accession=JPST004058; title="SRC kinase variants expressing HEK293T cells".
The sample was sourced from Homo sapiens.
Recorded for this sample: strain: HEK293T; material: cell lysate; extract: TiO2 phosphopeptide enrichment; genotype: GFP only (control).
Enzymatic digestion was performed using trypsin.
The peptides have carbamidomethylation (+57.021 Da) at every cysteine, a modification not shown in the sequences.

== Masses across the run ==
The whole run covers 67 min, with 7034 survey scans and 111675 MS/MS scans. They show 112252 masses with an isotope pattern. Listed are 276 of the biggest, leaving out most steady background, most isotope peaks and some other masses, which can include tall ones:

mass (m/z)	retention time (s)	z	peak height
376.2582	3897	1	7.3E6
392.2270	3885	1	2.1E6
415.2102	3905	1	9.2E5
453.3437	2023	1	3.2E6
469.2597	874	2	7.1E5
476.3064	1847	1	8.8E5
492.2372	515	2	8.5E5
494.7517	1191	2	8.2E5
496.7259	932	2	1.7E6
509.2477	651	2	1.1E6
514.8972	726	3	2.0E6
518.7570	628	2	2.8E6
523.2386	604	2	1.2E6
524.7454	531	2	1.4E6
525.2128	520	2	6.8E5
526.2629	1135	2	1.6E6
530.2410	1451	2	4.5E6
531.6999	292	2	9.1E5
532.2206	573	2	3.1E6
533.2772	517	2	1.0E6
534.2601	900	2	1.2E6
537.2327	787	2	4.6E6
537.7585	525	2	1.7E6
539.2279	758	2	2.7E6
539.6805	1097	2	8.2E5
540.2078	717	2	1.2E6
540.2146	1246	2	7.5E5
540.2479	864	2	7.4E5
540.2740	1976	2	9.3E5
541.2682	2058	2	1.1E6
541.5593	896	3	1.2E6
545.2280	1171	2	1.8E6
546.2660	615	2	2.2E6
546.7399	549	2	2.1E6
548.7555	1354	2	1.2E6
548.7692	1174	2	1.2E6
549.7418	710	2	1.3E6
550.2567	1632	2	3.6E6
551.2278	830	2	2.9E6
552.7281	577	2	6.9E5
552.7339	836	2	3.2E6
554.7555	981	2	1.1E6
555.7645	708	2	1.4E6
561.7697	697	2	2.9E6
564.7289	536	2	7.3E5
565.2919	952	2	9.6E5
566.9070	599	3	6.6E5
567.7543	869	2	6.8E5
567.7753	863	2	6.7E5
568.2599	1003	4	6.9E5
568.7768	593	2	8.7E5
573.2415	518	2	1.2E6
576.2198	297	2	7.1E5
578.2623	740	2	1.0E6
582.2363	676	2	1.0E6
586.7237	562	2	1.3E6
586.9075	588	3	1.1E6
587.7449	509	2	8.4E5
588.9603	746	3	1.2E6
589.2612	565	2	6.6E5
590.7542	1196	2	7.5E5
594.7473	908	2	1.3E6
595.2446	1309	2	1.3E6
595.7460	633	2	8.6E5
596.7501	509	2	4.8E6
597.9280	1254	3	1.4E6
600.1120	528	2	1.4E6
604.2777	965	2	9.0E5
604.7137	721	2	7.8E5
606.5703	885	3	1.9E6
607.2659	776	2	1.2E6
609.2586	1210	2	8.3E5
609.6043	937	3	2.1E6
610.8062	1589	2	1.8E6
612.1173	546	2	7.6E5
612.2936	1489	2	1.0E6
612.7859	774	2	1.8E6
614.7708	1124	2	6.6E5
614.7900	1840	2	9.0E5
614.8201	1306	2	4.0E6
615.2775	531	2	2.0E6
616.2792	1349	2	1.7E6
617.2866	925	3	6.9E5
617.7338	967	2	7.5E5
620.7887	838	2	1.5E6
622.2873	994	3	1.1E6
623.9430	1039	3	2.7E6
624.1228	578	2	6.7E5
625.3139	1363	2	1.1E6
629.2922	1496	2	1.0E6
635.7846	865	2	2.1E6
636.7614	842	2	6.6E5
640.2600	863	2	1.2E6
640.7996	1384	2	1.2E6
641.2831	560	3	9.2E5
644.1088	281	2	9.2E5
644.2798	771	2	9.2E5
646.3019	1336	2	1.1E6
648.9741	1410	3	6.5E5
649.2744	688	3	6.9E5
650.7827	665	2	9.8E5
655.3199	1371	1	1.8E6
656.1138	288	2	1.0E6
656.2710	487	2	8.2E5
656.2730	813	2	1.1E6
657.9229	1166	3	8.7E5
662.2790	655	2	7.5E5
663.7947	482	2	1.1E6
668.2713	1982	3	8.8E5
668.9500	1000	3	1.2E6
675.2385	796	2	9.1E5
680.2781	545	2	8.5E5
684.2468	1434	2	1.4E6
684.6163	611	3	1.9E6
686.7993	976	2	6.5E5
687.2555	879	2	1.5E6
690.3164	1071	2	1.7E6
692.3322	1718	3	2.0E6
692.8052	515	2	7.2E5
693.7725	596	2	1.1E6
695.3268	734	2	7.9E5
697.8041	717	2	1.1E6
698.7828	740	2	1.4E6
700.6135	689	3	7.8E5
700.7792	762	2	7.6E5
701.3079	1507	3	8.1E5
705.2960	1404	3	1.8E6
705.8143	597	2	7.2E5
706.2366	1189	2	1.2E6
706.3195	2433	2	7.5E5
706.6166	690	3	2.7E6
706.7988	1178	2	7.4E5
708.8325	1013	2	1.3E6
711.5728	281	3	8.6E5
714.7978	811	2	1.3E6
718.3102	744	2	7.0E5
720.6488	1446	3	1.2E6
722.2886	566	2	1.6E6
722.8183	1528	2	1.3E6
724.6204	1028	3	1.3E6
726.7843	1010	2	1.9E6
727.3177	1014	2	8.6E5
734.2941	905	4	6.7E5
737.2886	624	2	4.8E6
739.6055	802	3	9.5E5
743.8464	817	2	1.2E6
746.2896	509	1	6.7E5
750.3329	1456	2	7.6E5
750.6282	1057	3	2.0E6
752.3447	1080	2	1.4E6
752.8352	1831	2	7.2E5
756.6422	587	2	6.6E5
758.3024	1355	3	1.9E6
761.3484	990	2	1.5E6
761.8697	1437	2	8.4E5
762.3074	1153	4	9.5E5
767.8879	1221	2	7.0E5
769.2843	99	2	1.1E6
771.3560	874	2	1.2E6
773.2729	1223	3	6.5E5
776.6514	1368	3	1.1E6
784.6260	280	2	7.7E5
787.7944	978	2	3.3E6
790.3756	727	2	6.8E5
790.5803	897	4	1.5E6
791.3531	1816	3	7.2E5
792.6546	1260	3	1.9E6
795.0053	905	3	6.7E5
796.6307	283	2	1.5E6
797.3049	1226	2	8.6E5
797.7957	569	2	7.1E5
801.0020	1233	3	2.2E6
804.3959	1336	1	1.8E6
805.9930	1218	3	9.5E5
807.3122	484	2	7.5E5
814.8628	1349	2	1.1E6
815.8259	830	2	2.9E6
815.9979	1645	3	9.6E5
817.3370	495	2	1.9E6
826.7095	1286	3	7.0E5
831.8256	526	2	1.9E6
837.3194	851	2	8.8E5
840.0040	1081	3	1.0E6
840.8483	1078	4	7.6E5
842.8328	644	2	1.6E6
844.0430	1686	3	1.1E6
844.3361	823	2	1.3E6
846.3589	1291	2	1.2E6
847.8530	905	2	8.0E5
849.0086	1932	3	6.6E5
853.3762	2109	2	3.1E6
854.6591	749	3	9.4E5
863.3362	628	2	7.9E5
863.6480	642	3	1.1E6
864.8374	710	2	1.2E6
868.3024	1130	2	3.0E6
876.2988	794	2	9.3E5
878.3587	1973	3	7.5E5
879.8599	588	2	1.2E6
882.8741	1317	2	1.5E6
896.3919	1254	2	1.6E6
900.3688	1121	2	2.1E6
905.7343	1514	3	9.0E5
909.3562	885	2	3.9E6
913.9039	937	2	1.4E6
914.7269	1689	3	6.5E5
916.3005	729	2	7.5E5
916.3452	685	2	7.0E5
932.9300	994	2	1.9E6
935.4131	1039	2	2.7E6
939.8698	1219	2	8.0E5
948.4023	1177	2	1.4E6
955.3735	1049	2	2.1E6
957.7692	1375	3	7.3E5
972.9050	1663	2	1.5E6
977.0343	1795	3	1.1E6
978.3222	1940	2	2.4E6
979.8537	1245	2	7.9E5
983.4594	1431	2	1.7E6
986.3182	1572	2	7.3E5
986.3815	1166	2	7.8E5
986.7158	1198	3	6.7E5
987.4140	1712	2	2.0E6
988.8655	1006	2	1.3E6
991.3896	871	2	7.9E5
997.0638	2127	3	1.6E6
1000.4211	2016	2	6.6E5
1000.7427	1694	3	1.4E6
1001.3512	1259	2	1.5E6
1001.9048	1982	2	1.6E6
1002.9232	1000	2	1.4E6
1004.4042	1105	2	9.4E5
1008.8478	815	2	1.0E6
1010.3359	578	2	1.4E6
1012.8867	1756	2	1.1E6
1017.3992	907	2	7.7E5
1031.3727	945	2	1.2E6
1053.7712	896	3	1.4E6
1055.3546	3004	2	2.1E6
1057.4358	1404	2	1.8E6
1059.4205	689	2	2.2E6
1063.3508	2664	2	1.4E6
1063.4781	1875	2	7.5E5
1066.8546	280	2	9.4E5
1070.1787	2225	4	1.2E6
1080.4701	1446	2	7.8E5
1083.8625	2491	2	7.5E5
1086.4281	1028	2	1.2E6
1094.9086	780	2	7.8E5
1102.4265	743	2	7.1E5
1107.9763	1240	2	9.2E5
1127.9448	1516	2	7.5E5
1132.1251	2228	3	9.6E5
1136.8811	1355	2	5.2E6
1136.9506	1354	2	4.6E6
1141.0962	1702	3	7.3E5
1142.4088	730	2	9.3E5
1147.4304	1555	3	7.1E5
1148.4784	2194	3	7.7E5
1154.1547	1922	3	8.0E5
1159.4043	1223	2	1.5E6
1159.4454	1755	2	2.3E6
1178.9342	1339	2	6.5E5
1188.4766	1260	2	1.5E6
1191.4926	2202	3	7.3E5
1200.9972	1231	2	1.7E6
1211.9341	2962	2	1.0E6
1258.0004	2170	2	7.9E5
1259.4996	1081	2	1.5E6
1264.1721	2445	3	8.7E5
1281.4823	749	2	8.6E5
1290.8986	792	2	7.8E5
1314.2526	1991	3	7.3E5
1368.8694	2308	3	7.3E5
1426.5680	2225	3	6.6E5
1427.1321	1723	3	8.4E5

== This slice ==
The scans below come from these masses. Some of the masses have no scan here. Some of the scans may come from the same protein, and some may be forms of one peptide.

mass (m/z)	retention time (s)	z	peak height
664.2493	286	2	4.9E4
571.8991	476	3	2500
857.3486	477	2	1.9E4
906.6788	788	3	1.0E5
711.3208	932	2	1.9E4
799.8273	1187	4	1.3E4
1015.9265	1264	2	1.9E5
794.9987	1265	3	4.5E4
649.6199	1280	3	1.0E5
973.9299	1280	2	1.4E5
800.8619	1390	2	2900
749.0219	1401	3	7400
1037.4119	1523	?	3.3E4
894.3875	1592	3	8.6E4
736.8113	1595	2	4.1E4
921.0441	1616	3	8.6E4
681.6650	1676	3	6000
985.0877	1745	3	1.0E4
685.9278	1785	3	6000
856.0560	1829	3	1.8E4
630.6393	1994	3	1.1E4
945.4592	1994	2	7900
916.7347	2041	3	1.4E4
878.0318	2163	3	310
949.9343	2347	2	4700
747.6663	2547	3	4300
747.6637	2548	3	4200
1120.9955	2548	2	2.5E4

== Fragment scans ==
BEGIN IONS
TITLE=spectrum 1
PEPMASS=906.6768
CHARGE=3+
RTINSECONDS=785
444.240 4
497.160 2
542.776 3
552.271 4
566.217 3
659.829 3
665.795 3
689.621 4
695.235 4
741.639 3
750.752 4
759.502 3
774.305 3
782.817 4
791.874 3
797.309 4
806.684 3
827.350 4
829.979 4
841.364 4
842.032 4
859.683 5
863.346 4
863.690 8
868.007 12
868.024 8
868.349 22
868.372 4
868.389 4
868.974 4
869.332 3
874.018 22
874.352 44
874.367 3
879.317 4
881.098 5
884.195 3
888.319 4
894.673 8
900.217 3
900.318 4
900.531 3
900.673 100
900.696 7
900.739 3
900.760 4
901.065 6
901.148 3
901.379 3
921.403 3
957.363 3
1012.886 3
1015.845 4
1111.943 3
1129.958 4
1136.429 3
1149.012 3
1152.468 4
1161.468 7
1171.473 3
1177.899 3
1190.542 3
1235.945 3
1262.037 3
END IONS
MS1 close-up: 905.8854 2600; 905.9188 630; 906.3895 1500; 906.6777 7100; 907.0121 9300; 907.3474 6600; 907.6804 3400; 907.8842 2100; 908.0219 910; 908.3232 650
Best candidate: unassigned

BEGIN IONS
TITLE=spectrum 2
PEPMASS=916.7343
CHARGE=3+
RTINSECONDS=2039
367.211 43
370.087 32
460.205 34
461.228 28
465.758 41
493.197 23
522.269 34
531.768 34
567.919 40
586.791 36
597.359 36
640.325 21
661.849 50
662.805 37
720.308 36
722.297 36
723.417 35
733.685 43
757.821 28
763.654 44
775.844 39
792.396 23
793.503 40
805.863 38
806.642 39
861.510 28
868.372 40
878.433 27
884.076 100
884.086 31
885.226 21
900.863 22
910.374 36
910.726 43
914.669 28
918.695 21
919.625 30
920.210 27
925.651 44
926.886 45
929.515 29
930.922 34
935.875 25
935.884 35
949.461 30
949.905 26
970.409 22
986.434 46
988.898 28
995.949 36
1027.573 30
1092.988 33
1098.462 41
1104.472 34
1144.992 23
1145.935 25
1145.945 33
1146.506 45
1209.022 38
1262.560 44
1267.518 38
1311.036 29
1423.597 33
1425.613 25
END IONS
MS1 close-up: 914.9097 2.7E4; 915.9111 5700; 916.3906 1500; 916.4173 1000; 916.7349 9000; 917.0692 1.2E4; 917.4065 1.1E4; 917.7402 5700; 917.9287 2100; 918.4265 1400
Best candidate: KSEDSLLRNSDEEES[Phospho]ASESELWK - moderate, 70%; or KSEDSLLRNS[Phospho]DEEESASESELWK - very low, 15%; or something else - very low, 15%
The doubt is over which residue is modified.
Protein: Protein FRA10AC1 (FRA10AC1, Q70Z53)
Assignments for the leading candidate:
884.076: p-H3PO4+++
926.886: b16-H2O++
910.726: p-H2O+++
1098.462: y9-H2O
995.949: y17-H3PO4++
935.884: b16++
460.205: b4
522.269: b9++
1092.988: y18-NH3++
949.461: y8
929.515: b8
878.433: y7
1144.992: y19++
970.409: b17-H2O++

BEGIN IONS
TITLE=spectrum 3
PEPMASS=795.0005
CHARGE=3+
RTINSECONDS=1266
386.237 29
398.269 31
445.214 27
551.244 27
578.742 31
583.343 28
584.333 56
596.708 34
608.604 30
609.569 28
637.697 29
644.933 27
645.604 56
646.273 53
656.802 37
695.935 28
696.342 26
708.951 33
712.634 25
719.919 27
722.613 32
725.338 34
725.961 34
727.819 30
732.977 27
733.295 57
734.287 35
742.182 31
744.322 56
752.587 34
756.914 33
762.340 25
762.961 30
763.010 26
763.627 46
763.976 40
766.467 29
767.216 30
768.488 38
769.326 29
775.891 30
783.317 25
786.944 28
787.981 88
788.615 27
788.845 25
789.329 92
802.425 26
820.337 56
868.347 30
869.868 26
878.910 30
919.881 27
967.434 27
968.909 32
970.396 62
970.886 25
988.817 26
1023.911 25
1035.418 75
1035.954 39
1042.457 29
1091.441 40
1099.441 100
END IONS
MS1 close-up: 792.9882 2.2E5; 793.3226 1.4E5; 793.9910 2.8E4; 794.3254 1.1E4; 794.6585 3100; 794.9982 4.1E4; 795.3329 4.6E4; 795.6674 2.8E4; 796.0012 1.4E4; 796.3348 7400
Best candidate: SVQEGENPDDGVRGSPPEDY[Phospho]R - low, 40%; or SVQEGENPDDGVRGS[Phospho]PPEDYR - very low, 20%; or something else - low, 40%
The doubt is over which residue is modified.
Protein: RNA-binding protein 34 (RBM34, P42696), if the peptide is right
Assignments for the leading candidate:
789.329: p-NH3+++
970.396: y17++
820.337: y14++
744.322: b7
578.742: y9++
868.347: y15-H2O++
762.340: p-H3PO4+++

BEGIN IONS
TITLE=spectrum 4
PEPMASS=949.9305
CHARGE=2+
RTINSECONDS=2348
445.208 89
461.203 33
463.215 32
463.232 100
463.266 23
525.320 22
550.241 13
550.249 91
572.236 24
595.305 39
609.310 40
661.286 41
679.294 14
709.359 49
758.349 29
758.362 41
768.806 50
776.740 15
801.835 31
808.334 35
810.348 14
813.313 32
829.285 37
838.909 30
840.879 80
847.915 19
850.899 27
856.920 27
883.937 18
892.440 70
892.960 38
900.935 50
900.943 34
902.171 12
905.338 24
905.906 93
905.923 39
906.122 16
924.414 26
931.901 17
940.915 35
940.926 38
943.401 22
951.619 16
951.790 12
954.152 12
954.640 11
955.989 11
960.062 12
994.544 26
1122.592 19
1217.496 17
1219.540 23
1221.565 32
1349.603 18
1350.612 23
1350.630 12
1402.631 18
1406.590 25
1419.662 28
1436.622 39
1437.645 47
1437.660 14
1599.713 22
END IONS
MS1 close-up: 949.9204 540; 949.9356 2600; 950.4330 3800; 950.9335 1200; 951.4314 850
Best candidate: AQT[Phospho]GPLRSSLEESPFEA - low, 50%; or AQTGPLRSS[Phospho]LEESPFEA - very low, 20%; or AQTGPLRS[Phospho]SLEESPFEA - very low, 15%
The doubt is over which residue is modified.
Protein: Magnesium-dependent phosphatase 1 (MDP1, Q86V88)
Assignments for the leading candidate:
905.906: y16-NH3++
550.249: y5
445.208: y4-H2O
840.879: b15++
661.286: y6-H2O
1436.622: b13
940.926: p-H2O++
808.334: y7
900.943: p-H3PO4++
461.203: internal-ESPF
463.215: y4
758.349: b14-H2O++
1350.612: b12 13C
1122.592: b11-H3PO4
1349.603: b12
679.294: y6

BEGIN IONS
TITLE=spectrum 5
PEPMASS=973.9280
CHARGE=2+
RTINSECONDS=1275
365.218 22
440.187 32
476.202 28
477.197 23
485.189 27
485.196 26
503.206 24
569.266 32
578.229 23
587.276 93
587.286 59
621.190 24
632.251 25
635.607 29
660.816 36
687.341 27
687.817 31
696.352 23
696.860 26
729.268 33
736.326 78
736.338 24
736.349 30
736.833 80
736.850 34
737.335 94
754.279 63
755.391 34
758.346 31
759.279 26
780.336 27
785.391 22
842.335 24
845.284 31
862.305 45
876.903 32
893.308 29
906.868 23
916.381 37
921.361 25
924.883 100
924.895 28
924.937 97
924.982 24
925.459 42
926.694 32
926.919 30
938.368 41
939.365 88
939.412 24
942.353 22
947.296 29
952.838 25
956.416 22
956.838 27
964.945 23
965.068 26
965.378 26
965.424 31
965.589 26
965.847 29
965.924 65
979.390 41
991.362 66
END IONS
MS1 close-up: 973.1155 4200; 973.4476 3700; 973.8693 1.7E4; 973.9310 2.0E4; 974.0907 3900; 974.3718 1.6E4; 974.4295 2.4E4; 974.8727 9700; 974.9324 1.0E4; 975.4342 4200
Best candidate: SSDVSPPLGQHETGGS[Phospho]PSK - very low, 25%; or SSDVSPPLGQHET[Phospho]GGSPSK - very low, 20%; or SSDVSPPLGQHETGGSPS[Phospho]K - very low, 10%; or something else - low, 45%
The doubt is over which residue is modified.
Protein: Serine/threonine-protein kinase Nek1 (NEK1, Q96PY6), if the peptide is right
Assignments for the leading candidate:
965.924: p-NH3++ 13C
979.390: y9
687.817: y13++
965.424: p-NH3++
476.202: b5
736.338: y14++
842.335: y8

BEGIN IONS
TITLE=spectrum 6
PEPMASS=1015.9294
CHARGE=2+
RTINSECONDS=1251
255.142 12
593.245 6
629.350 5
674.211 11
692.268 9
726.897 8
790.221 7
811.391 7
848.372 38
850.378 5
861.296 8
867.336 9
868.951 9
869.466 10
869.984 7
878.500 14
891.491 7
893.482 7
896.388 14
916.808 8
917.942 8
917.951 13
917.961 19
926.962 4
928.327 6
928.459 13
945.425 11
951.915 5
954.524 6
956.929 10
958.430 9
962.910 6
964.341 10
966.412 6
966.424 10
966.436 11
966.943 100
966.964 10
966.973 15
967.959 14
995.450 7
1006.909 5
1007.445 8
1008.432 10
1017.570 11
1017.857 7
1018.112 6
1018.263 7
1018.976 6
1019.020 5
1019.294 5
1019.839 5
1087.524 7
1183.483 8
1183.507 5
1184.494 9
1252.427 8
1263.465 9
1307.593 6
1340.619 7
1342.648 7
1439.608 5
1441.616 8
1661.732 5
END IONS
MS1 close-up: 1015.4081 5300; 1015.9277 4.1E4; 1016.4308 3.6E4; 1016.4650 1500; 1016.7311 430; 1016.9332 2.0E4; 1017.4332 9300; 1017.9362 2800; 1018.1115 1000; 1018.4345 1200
Best candidate: AGLGS[Phospho]PERPPKTS[Phospho]PGS[Phospho]PR - low, 55%; or AGLGS[Phospho]PERPPKT[Phospho]SPGS[Phospho]PR - very low, 5%; or something else - low, 40%
The doubt is over which residue is modified.
Protein: Coiled-coil domain-containing protein 86 (CCDC86, Q9H6F5), if the peptide is right
Assignments for the leading candidate:
966.943: p-H3PO4++
848.372: b8
255.142: y2-NH3
945.425: b9
692.268: b7
1184.494: y10 13C
1183.483: y10
861.296: y7
593.245: y5
951.915: y16++
1661.732: b16-H3PO4

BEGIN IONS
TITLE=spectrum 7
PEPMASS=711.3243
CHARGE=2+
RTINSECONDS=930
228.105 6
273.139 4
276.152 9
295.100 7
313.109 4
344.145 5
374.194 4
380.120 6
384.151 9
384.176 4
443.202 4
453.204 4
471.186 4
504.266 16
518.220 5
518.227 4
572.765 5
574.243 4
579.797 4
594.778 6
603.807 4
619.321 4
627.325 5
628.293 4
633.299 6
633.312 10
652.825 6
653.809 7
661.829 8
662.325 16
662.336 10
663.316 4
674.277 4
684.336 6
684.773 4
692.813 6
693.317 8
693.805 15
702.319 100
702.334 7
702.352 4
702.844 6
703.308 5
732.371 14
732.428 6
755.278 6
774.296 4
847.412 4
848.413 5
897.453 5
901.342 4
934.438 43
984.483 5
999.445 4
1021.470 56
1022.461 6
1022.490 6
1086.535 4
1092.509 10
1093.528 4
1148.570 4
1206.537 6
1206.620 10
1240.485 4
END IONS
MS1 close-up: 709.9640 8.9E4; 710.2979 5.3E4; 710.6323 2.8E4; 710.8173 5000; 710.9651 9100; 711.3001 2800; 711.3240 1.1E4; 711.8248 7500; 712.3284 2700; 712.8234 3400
Best candidate: QSNASSDVEVEEK - very high, 99%
Protein: PC4 and SFRS1-interacting protein (PSIP1, O75475)
Assignments:
702.319: p-H2O++
1021.470: y9
934.438: y8
504.266: y4
732.371: y6
1092.509: y10
633.312: y5
384.151: b4-NH3
276.152: y2
594.778: y11-H2O++
1206.537: y11
344.145: internal-DVE
999.445: b10-H2O
313.109: b3-NH3
901.342: b9-NH3
471.186: b5-NH3
847.412: y7

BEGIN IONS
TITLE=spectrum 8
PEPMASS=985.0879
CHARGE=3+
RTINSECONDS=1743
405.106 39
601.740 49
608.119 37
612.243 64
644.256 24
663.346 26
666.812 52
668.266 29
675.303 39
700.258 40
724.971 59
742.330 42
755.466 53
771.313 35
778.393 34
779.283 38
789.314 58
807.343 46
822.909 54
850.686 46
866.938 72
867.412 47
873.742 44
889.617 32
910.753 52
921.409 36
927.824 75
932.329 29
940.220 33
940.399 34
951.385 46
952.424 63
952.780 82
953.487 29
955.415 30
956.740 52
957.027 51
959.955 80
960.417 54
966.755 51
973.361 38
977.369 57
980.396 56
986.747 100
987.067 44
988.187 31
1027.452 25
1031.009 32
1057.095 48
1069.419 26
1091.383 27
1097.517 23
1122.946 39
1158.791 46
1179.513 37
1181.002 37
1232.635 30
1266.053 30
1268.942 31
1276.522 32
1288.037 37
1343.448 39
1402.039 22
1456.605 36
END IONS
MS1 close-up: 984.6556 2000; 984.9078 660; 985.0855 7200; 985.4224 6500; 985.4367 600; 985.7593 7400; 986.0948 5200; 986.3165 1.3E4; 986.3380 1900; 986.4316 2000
Best candidate: RAPS[Phospho]TS[Phospho]PSFEGTQETYTVAHEENVR - low, 45%; or RAPST[Phospho]S[Phospho]PSFEGTQETYTVAHEENVR - very low, 25%; or RAPSTS[Phospho]PS[Phospho]FEGTQETYTVAHEENVR - very low, 10%; or something else - very low, 20%
The doubt is over which residue is modified.
Protein: MAPK regulated corepressor interacting protein 2 (MCRIP2, Q9BUT9), if the peptide is right
Assignments for the leading candidate:
952.424: p-H3PO4+++
867.412: y15++
1181.002: y20++
1266.053: y22-H3PO4++
953.487: y8
1091.383: b9
1097.517: y19++

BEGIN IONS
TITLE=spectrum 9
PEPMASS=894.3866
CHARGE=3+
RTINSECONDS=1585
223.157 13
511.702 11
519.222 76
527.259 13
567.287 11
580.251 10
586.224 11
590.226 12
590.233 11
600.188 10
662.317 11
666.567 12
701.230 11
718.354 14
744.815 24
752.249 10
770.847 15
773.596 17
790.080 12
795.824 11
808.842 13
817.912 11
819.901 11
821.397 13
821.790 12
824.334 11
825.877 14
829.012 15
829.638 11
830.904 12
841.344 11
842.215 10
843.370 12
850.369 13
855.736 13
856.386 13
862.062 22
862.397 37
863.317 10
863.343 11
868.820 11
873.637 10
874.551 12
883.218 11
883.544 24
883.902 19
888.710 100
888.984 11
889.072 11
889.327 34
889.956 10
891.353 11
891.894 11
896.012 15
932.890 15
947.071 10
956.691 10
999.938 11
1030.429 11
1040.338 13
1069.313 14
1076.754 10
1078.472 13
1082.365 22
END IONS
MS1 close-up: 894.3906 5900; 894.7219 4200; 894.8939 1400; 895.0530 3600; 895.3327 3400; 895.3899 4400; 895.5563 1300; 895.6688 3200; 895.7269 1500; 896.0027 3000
Best candidate: QQDLHLES[Phospho]PQRQPEY[Phospho]SPESPR - low, 40%; or QQDLHLES[Phospho]PQRQPEYS[Phospho]PESPR - very low, 30%; or QQDLHLES[Phospho]PQRQPEYSPES[Phospho]PR - very low, 15%; or something else - very low, 15%
The doubt is over which residue is modified.
Protein: Coiled-coil domain-containing protein 86 (CCDC86, Q9H6F5), if the peptide is right
Assignments for the leading candidate:
888.710: p-NH3+++
883.902: b14++
770.847: b12++
718.354: b6-NH3
825.877: y13++
1030.429: y16++
999.938: b16-H3PO4++
567.287: y5-H2O

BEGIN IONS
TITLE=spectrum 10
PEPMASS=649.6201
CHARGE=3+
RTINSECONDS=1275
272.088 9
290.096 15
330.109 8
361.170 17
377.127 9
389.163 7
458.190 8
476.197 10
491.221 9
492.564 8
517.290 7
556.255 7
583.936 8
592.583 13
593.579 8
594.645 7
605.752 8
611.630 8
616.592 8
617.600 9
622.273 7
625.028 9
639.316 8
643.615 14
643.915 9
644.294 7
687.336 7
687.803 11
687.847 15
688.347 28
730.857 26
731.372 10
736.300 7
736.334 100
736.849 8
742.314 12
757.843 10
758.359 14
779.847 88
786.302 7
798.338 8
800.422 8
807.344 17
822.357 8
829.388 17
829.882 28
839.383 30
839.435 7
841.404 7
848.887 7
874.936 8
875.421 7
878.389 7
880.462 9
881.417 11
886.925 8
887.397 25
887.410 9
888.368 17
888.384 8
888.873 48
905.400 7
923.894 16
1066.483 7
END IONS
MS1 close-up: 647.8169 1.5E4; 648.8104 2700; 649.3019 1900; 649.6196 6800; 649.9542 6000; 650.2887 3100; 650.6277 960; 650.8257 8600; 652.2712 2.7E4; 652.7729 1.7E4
Best candidate: SSDVSPPLGQHETGGS[Phospho]PSK - low, 50%; or SSDVSPPLGQHET[Phospho]GGSPSK - very low, 25%; or SSDVSPPLGQHETGGSPS[Phospho]K - very low, 10%
The doubt is over which residue is modified.
Protein: Serine/threonine-protein kinase Nek1 (NEK1, Q96PY6)
Assignments for the leading candidate:
736.334: y14++
779.847: y15++
730.857: y15-H3PO4++
361.170: a4
829.388: y16++
290.096: b3
643.615: p-H2O+++
881.417: y9-H3PO4
687.803: y13++
476.197: b5
272.088: b3-H2O
458.190: b5-H2O
1066.483: y11-H3PO4
878.389: y17-NH3++
389.163: b4
687.336: y14-H3PO4++

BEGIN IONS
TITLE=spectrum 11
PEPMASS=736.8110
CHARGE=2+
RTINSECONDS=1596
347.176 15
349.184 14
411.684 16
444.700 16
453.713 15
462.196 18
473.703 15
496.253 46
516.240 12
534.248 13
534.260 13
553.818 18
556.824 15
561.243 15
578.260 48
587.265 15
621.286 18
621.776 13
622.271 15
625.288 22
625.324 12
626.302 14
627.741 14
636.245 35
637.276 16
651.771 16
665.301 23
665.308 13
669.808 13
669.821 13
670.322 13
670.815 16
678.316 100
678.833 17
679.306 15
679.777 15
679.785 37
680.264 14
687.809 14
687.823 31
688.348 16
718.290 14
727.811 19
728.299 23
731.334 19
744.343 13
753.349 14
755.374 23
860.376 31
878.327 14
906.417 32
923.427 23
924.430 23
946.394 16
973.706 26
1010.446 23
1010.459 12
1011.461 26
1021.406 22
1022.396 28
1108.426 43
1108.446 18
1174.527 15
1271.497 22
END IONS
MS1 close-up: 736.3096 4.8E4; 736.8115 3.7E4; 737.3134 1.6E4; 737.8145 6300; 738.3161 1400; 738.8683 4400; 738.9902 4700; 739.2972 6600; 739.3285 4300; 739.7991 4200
Best candidate: LSYSTS[Phospho]QEFSSR as its M+1 isotope - moderate, 70%; or LSYST[Phospho]SQEFSSR as its M+1 isotope - very low, 25%
The doubt is over which residue is modified.
Protein: Protein FAM171A1 (FAM171A1, Q5VUB5)
Assignments for the leading candidate:
496.253: y4
1108.426: y9
636.245: y10++
1011.461: y9-H3PO4 13C
923.427: y8-H3PO4
924.430: y8-H3PO4 13C
625.288: y5
1271.497: y10
1021.406: y8
621.286: b6-H3PO4
411.684: y7-H3PO4++
587.265: y10-H3PO4++
679.777: y11++
753.349: y6
349.184: y3
627.741: y10-NH3++
534.260: b5-H2O
1010.459: y9-H3PO4

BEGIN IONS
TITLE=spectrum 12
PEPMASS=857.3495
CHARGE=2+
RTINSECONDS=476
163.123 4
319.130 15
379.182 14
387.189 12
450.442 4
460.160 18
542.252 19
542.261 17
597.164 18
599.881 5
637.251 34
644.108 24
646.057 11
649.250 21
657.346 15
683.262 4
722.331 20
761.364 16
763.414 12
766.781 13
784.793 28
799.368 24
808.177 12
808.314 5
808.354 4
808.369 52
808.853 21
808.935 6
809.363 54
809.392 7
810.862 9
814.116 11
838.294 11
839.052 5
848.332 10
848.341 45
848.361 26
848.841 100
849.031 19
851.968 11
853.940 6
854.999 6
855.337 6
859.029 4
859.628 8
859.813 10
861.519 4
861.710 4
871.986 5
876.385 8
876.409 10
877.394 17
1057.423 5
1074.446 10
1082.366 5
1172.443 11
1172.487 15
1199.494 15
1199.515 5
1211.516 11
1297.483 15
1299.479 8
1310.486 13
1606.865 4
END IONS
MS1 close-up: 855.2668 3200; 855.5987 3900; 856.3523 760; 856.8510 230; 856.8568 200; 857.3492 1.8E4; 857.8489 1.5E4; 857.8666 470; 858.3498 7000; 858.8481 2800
Best candidate: ETSVSKEDT[Phospho]DHEEK - very high, 99%
Protein: PC4 and SFRS1-interacting protein (PSIP1, O75475)
Assignments:
848.841: p-NH3++
848.341: p-H2O++
649.250: y10++
542.261: y4
761.364: b7
1297.483: y10
387.189: y3-H2O
838.294: y6
1172.443: b10
1211.516: b11-H3PO4
1074.446: b10-H3PO4
876.385: b8
855.337: y7-H3PO4
1082.366: y8
1199.515: y10-H3PO4
1057.423: b9
808.354: p-H3PO4++

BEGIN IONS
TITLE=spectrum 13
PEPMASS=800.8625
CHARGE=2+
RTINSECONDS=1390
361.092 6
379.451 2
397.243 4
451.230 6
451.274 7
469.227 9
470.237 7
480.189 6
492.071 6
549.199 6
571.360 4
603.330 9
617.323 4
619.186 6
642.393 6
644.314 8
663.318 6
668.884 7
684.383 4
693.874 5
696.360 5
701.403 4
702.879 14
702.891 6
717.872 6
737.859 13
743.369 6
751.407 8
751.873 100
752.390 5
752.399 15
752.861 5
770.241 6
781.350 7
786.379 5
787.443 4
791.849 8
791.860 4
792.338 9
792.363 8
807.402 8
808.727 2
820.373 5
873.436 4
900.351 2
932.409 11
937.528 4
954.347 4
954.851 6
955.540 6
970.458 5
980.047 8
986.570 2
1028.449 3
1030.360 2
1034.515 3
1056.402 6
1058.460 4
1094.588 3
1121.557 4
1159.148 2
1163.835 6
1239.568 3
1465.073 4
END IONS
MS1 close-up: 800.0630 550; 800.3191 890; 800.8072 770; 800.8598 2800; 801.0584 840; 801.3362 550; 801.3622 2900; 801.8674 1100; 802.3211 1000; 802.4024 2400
Best candidate: S[Phospho]IGAASPRPQS[Phospho]LEK - high, 90%
Protein: Histone-lysine N-methyltransferase, H3 lysine-36 specific (NSD1, Q96L73)
Assignments:
751.873: p-H3PO4++
792.338: p-NH3++
469.227: y7++
792.363: p-H2O++ 13C
781.350: y6
549.199: b6-H2O
480.189: b5
820.373: b8
791.860: p-H2O++
1121.557: y9
1034.515: y8
1028.449: b10-NH3
1094.588: y10-H3PO4

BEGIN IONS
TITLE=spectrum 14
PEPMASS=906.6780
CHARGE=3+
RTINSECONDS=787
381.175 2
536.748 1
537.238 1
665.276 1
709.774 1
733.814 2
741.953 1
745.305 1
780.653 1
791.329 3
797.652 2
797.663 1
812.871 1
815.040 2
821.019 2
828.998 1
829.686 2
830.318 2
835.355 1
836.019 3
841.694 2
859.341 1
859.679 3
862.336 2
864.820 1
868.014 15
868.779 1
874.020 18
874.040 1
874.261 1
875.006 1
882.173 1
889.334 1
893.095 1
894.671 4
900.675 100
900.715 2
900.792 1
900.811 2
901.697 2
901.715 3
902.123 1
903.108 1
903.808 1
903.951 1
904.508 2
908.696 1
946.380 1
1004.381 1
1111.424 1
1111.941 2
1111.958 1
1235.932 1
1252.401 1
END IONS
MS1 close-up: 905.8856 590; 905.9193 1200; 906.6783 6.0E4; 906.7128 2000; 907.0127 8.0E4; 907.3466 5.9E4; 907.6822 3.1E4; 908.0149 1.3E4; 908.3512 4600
Best candidate: ETS[Phospho]VS[Phospho]KEDTDHEEKAS[Phospho]NEDVTK - very low, 25%; or ET[Phospho]SVS[Phospho]KEDTDHEEKAS[Phospho]NEDVTK - very low, 10%; or something else - moderate, 65%
The doubt is over which residue is modified.
Protein: PC4 and SFRS1-interacting protein (PSIP1, O75475), if the peptide is right
Assignments for the leading candidate:
900.675: p-H2O+++
874.020: p-H3PO4+++
791.329: y13++
733.814: y12++
665.276: y11++
1111.958: y19-H3PO4++
1235.932: b20++
1111.424: y18++
1252.401: b10

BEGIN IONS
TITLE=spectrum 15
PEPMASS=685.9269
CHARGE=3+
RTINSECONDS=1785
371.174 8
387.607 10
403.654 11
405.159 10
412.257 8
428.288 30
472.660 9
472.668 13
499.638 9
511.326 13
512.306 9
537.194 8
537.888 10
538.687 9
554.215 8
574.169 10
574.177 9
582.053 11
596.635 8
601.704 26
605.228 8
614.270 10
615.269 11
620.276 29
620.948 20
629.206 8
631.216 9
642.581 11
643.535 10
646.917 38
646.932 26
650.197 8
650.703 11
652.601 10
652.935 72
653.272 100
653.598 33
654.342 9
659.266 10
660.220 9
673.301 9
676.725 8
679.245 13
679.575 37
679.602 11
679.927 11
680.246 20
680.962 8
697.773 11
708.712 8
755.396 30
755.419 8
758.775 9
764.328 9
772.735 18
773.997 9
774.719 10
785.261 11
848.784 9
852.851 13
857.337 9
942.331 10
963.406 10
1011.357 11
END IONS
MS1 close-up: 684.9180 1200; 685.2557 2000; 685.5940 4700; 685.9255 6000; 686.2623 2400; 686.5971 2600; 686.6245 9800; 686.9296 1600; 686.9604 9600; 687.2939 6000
Best candidate: not identified

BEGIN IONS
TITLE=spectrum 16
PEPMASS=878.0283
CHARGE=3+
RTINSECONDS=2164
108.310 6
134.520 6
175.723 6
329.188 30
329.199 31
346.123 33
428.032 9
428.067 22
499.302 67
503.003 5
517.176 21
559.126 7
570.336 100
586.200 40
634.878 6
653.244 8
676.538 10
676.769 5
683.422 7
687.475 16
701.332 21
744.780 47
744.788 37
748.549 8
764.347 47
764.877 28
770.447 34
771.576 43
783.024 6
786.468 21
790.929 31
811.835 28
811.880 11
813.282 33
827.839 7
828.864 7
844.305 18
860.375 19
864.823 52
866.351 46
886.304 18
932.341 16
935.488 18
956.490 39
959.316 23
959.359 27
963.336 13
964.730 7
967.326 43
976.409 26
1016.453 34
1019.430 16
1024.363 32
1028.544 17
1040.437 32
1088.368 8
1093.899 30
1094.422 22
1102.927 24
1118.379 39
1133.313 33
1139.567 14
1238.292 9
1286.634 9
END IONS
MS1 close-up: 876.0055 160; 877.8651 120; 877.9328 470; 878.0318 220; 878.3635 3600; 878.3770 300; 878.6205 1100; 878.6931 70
Best candidate: IMEETS[Phospho]GMEEEEEEESIAAVPGR - low, 60%; or IMEET[Phospho]SGMEEEEEEESIAAVPGR - very low, 30%
The doubt is over which residue is modified.
Protein: Bromodomain adjacent to zinc finger domain protein 2A (BAZ2A, Q9UIF9)
Assignments for the leading candidate:
570.336: y6
499.302: y5
764.347: y14-NH3++
770.447: y8
1016.453: y19-H3PO4++
346.123: internal-EES
329.188: y3
959.316: b8
517.176: internal-EEEE
1028.544: y10
1139.567: y11-H2O
1286.634: y12
1088.368: b9
683.422: y7
828.864: y15-NH3++

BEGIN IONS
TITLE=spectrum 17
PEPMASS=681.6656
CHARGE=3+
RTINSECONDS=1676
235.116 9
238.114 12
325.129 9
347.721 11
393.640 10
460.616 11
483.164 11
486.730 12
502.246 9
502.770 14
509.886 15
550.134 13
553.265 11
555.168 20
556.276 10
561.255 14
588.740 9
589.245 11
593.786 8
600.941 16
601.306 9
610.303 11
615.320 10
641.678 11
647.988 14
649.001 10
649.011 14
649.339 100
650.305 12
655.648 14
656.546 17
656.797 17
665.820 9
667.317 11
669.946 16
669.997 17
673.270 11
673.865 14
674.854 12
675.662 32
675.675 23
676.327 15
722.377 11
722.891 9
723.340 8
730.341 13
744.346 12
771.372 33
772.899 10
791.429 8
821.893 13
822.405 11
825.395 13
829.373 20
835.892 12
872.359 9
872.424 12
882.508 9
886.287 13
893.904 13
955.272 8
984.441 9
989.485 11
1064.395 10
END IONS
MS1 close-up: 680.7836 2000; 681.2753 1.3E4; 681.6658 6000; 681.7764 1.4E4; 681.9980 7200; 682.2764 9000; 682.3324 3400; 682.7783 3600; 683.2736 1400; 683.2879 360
Best candidate: TPTTTPPETQQS[Phospho]PHLSLK - moderate, 80%; or TPTTTPPETQQSPHLS[Phospho]LK - very low, 5%
The doubt is over which residue is modified.
Protein: Shugoshin 1 (SGO1, Q5FBB7)
Assignments for the leading candidate:
771.372: y13++
675.662: p-H2O+++
673.865: y12-H3PO4++
821.893: y14++
825.395: b8
486.730: y8-NH3++
872.424: y15++
553.265: internal-PPETQ
989.485: y8
347.721: y6++
722.377: y13-H3PO4++
772.899: y14-H3PO4++
649.001: p-H3PO4+++
502.246: b5

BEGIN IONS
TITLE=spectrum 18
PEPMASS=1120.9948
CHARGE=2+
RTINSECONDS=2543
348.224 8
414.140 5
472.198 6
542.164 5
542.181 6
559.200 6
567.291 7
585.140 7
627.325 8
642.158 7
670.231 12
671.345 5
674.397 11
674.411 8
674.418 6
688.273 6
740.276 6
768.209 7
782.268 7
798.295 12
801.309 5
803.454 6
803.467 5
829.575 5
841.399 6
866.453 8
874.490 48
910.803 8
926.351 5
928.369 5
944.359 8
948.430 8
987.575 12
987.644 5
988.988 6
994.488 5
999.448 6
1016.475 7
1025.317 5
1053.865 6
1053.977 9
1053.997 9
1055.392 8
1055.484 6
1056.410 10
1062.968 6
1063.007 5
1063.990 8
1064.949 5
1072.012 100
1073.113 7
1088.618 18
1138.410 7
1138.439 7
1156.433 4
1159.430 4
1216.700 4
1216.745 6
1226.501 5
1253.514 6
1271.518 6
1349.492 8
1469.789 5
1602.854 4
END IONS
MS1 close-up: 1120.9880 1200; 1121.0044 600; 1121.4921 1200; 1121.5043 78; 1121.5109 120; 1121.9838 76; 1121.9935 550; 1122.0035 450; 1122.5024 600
Best candidate: [Acetyl]-S[Phospho]GEDEQQEQTIAEDLVVTK - very high, 99%
Protein: Proliferation-associated protein 2G4 (PA2G4, Q9UQ80)
Assignments:
1072.012: p-H3PO4++
874.490: y8
1088.618: y10
670.231: b6-H3PO4
798.295: b7-H3PO4
987.575: y9
1055.392: b9-H3PO4
674.411: y6
1349.492: b11-H2O
768.209: b6
803.454: y7
542.181: b5-H3PO4
1025.317: b8
1156.433: b10-H3PO4

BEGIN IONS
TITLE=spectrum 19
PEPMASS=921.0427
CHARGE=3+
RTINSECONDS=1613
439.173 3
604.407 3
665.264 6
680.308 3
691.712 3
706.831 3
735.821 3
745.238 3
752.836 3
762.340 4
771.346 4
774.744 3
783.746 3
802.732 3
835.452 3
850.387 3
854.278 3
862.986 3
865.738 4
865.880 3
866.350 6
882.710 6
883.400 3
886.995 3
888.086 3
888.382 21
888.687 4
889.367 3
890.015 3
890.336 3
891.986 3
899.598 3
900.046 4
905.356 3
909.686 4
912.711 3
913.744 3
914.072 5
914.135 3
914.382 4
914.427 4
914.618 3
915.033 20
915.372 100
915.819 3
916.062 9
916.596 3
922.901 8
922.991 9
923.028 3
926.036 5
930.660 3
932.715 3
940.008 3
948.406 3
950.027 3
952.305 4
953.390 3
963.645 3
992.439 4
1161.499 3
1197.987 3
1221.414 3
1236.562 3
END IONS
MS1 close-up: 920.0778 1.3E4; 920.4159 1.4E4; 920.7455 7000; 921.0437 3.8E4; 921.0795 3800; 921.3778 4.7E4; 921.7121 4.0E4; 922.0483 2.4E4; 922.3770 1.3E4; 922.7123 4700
Best candidate: no confident match

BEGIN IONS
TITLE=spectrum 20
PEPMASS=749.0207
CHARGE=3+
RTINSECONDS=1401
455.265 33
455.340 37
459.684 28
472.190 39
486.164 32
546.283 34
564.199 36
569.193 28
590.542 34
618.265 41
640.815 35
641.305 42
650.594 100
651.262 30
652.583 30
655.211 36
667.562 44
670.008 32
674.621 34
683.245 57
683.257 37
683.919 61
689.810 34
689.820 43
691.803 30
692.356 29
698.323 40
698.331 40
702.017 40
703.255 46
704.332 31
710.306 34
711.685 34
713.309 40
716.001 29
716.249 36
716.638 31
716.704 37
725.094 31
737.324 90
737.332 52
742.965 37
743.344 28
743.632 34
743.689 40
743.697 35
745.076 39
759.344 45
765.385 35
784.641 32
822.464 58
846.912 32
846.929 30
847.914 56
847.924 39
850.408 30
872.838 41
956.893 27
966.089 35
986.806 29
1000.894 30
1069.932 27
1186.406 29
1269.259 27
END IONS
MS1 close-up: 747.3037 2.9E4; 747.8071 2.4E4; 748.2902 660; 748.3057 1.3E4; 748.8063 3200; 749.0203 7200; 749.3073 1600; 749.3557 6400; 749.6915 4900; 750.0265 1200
Best candidate: PEEGRPVVSGTGNDITT[Phospho]PPNK - low, 60%; or PEEGRPVVSGTGNDIT[Phospho]TPPNK - very low, 5%; or something else - very low, 35%
The doubt is over which residue is modified.
Protein: Microtubule-associated protein 4 (MAP4, P27816), if the peptide is right
Assignments for the leading candidate:
737.324: y6
689.820: b14-NH3++
618.265: y5-H2O
698.331: b14++
765.385: b7
640.815: b13++
546.283: b11-H2O++
455.265: y4
846.912: b17-H3PO4++
850.408: y7
743.344: p-NH3+++

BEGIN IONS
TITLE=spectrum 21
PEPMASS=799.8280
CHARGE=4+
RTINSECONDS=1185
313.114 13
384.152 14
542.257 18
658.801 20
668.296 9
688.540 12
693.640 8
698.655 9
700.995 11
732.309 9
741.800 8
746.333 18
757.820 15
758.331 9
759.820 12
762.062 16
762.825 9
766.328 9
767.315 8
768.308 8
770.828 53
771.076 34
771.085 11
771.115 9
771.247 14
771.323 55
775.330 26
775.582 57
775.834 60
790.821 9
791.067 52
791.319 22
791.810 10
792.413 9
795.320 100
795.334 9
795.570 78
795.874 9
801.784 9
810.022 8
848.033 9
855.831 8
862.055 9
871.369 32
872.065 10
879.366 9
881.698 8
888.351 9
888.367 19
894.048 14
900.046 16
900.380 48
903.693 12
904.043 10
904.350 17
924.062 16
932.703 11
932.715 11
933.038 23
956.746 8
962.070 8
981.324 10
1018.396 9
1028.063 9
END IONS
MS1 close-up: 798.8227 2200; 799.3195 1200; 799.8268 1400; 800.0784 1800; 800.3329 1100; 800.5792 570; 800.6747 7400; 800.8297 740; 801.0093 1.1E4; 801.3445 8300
Best candidate: QSNAS[Phospho]SDVEVEEKETS[Phospho]VSKEDTDHEEK - very low, 25%; or QSNASS[Phospho]DVEVEEKETS[Phospho]VSKEDTDHEEK - very low, 25%; or QSNAS[Phospho]SDVEVEEKET[Phospho]SVSKEDTDHEEK - very low, 10%; or QSNASS[Phospho]DVEVEEKET[Phospho]SVSKEDTDHEEK - very low, 10%; or something else - very low, 30%
The doubt is over which residue is modified.
Protein: PC4 and SFRS1-interacting protein (PSIP1, O75475), if the peptide is right
Assignments for the leading candidate:
795.320: p-H2O++++
795.570: p-NH3++++
775.834: p-H3PO4++++ 13C2
775.582: p-H3PO4++++ 13C
771.323: b8-H3PO4
775.330: p-H3PO4++++
933.038: y23+++ 13C
658.801: y11++
542.257: y4
384.152: b4-NH3
313.114: b3-NH3
932.703: y23+++
981.324: b9-NH3
848.033: y21+++
758.331: y6

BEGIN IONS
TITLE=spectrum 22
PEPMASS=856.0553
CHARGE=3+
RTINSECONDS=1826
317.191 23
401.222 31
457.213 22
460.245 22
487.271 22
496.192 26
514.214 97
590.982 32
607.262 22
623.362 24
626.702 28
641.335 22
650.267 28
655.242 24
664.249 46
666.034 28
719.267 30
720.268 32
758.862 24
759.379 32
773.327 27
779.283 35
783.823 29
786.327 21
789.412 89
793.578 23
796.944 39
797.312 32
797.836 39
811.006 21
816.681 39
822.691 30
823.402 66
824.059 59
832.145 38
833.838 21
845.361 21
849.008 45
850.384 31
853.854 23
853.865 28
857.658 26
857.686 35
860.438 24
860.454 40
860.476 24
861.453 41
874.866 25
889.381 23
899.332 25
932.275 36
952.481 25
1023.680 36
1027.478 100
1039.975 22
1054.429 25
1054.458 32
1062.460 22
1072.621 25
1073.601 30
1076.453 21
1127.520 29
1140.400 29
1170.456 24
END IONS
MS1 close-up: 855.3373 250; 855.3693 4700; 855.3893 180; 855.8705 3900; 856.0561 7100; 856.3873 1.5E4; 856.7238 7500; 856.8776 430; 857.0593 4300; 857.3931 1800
Best candidate: PSEEAPKCS[Phospho]QDQGVLASELAQNK - high, 85%; or something else - very low, 15%
Protein: Coiled-coil domain-containing protein 86 (CCDC86, Q9H6F5)
Assignments:
514.214: b5
789.412: y7
823.402: p-H3PO4+++
861.453: y8 13C
860.454: y8
797.312: b14++
850.384: p-NH3+++
719.267: b12++
1072.621: y10
655.242: b11++
889.381: b16++
853.854: b15++
460.245: y4
487.271: y9++
845.361: b15-NH3++

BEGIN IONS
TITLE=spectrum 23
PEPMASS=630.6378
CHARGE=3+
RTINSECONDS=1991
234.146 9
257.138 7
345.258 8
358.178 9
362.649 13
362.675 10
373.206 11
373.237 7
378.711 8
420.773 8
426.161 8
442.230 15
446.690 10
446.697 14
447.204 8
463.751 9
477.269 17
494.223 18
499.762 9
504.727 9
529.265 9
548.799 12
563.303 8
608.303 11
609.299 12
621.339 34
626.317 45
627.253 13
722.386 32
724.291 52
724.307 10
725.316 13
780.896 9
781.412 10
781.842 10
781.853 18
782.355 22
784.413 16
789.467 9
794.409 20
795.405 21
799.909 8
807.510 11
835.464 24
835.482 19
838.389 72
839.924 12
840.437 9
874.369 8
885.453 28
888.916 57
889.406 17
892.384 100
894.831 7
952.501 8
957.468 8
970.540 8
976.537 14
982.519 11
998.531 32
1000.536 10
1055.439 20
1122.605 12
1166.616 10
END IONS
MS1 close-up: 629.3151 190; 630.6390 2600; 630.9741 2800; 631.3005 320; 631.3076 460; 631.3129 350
Best candidate: LTIQEHLYPAPSS[Phospho]PEK - high, 95%
Protein: Protein FAM171A1 (FAM171A1, Q5VUB5)
Assignments:
892.384: y8
838.389: y14++
888.916: y15++
724.291: y6
626.317: y6-H3PO4
722.386: b6
998.531: b8
835.464: b7
782.355: y13++ 13C
794.409: y8-H3PO4
1055.439: y9
781.853: y13++
442.230: y4-H3PO4
446.697: y8++
362.649: y6++
839.924: y15-H3PO4++
373.206: y3
1166.616: b10
529.265: y5-H3PO4
499.762: b8++
874.369: y8-H2O
957.468: y9-H3PO4
970.540: a8

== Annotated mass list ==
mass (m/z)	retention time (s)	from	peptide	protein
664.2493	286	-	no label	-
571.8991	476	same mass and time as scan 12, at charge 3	ETSVSKEDT[Phospho]DHEEK	PSIP1
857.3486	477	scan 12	ETSVSKEDT[Phospho]DHEEK	PSIP1
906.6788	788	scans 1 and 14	ETS[Phospho]VS[Phospho]KEDTDHEEKAS[Phospho]NEDVTK (only a guess)	PSIP1, if the peptide is right
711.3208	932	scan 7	QSNASSDVEVEEK	PSIP1
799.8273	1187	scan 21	QSNAS[Phospho]SDVEVEEKETS[Phospho]VSKEDTDHEEK (only a guess)	PSIP1, if the peptide is right
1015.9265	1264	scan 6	AGLGS[Phospho]PERPPKTS[Phospho]PGS[Phospho]PR (uncertain)	CCDC86, if the peptide is right
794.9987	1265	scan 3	SVQEGENPDDGVRGSPPEDY[Phospho]R (only a guess)	RBM34, if the peptide is right
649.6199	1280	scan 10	SSDVSPPLGQHETGGS[Phospho]PSK (site uncertain)	NEK1
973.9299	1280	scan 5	SSDVSPPLGQHETGGS[Phospho]PSK (only a guess)	NEK1, if the peptide is right
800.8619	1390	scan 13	S[Phospho]IGAASPRPQS[Phospho]LEK	NSD1
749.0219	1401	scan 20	PEEGRPVVSGTGNDITT[Phospho]PPNK (uncertain)	MAP4, if the peptide is right
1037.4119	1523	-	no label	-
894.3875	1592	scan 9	QQDLHLES[Phospho]PQRQPEY[Phospho]SPESPR (only a guess)	CCDC86, if the peptide is right
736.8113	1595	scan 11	LSYSTS[Phospho]QEFSSR as its M+1 isotope (site uncertain)	FAM171A1
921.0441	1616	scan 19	no label	-
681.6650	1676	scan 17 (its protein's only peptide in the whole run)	TPTTTPPETQQS[Phospho]PHLSLK (site uncertain)	SGO1 (rests on one peptide)
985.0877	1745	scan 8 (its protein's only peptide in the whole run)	RAPS[Phospho]TS[Phospho]PSFEGTQETYTVAHEENVR (only a guess)	MCRIP2, if the peptide is right (rests on one peptide)
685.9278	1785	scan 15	no label	-
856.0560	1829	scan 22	PSEEAPKCS[Phospho]QDQGVLASELAQNK	CCDC86
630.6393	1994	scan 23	LTIQEHLYPAPSS[Phospho]PEK	FAM171A1
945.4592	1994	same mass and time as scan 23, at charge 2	LTIQEHLYPAPSS[Phospho]PEK	FAM171A1
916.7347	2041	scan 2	KSEDSLLRNSDEEES[Phospho]ASESELWK (site uncertain)	FRA10AC1
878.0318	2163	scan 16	IMEETS[Phospho]GMEEEEEEESIAAVPGR (site uncertain)	BAZ2A
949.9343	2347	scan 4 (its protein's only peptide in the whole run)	AQT[Phospho]GPLRSSLEESPFEA (site uncertain)	MDP1 (rests on one peptide)
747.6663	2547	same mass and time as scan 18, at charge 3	[Acetyl]-S[Phospho]GEDEQQEQTIAEDLVVTK	PA2G4
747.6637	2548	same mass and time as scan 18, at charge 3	[Acetyl]-S[Phospho]GEDEQQEQTIAEDLVVTK	PA2G4
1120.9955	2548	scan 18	[Acetyl]-S[Phospho]GEDEQQEQTIAEDLVVTK	PA2G4

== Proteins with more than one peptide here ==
- Scans 7 and 12: 2 peptides of PC4 and SFRS1-interacting protein (PSIP1, O75475). These scans cover residues 101-127 of its 530 residues. Scans 14 and 21 may belong here too.
- Scans 11 and 23: 2 peptides of Protein FAM171A1 (FAM171A1, Q5VUB5). These scans cover residues 417-428 and 513-528 of its 890 residues.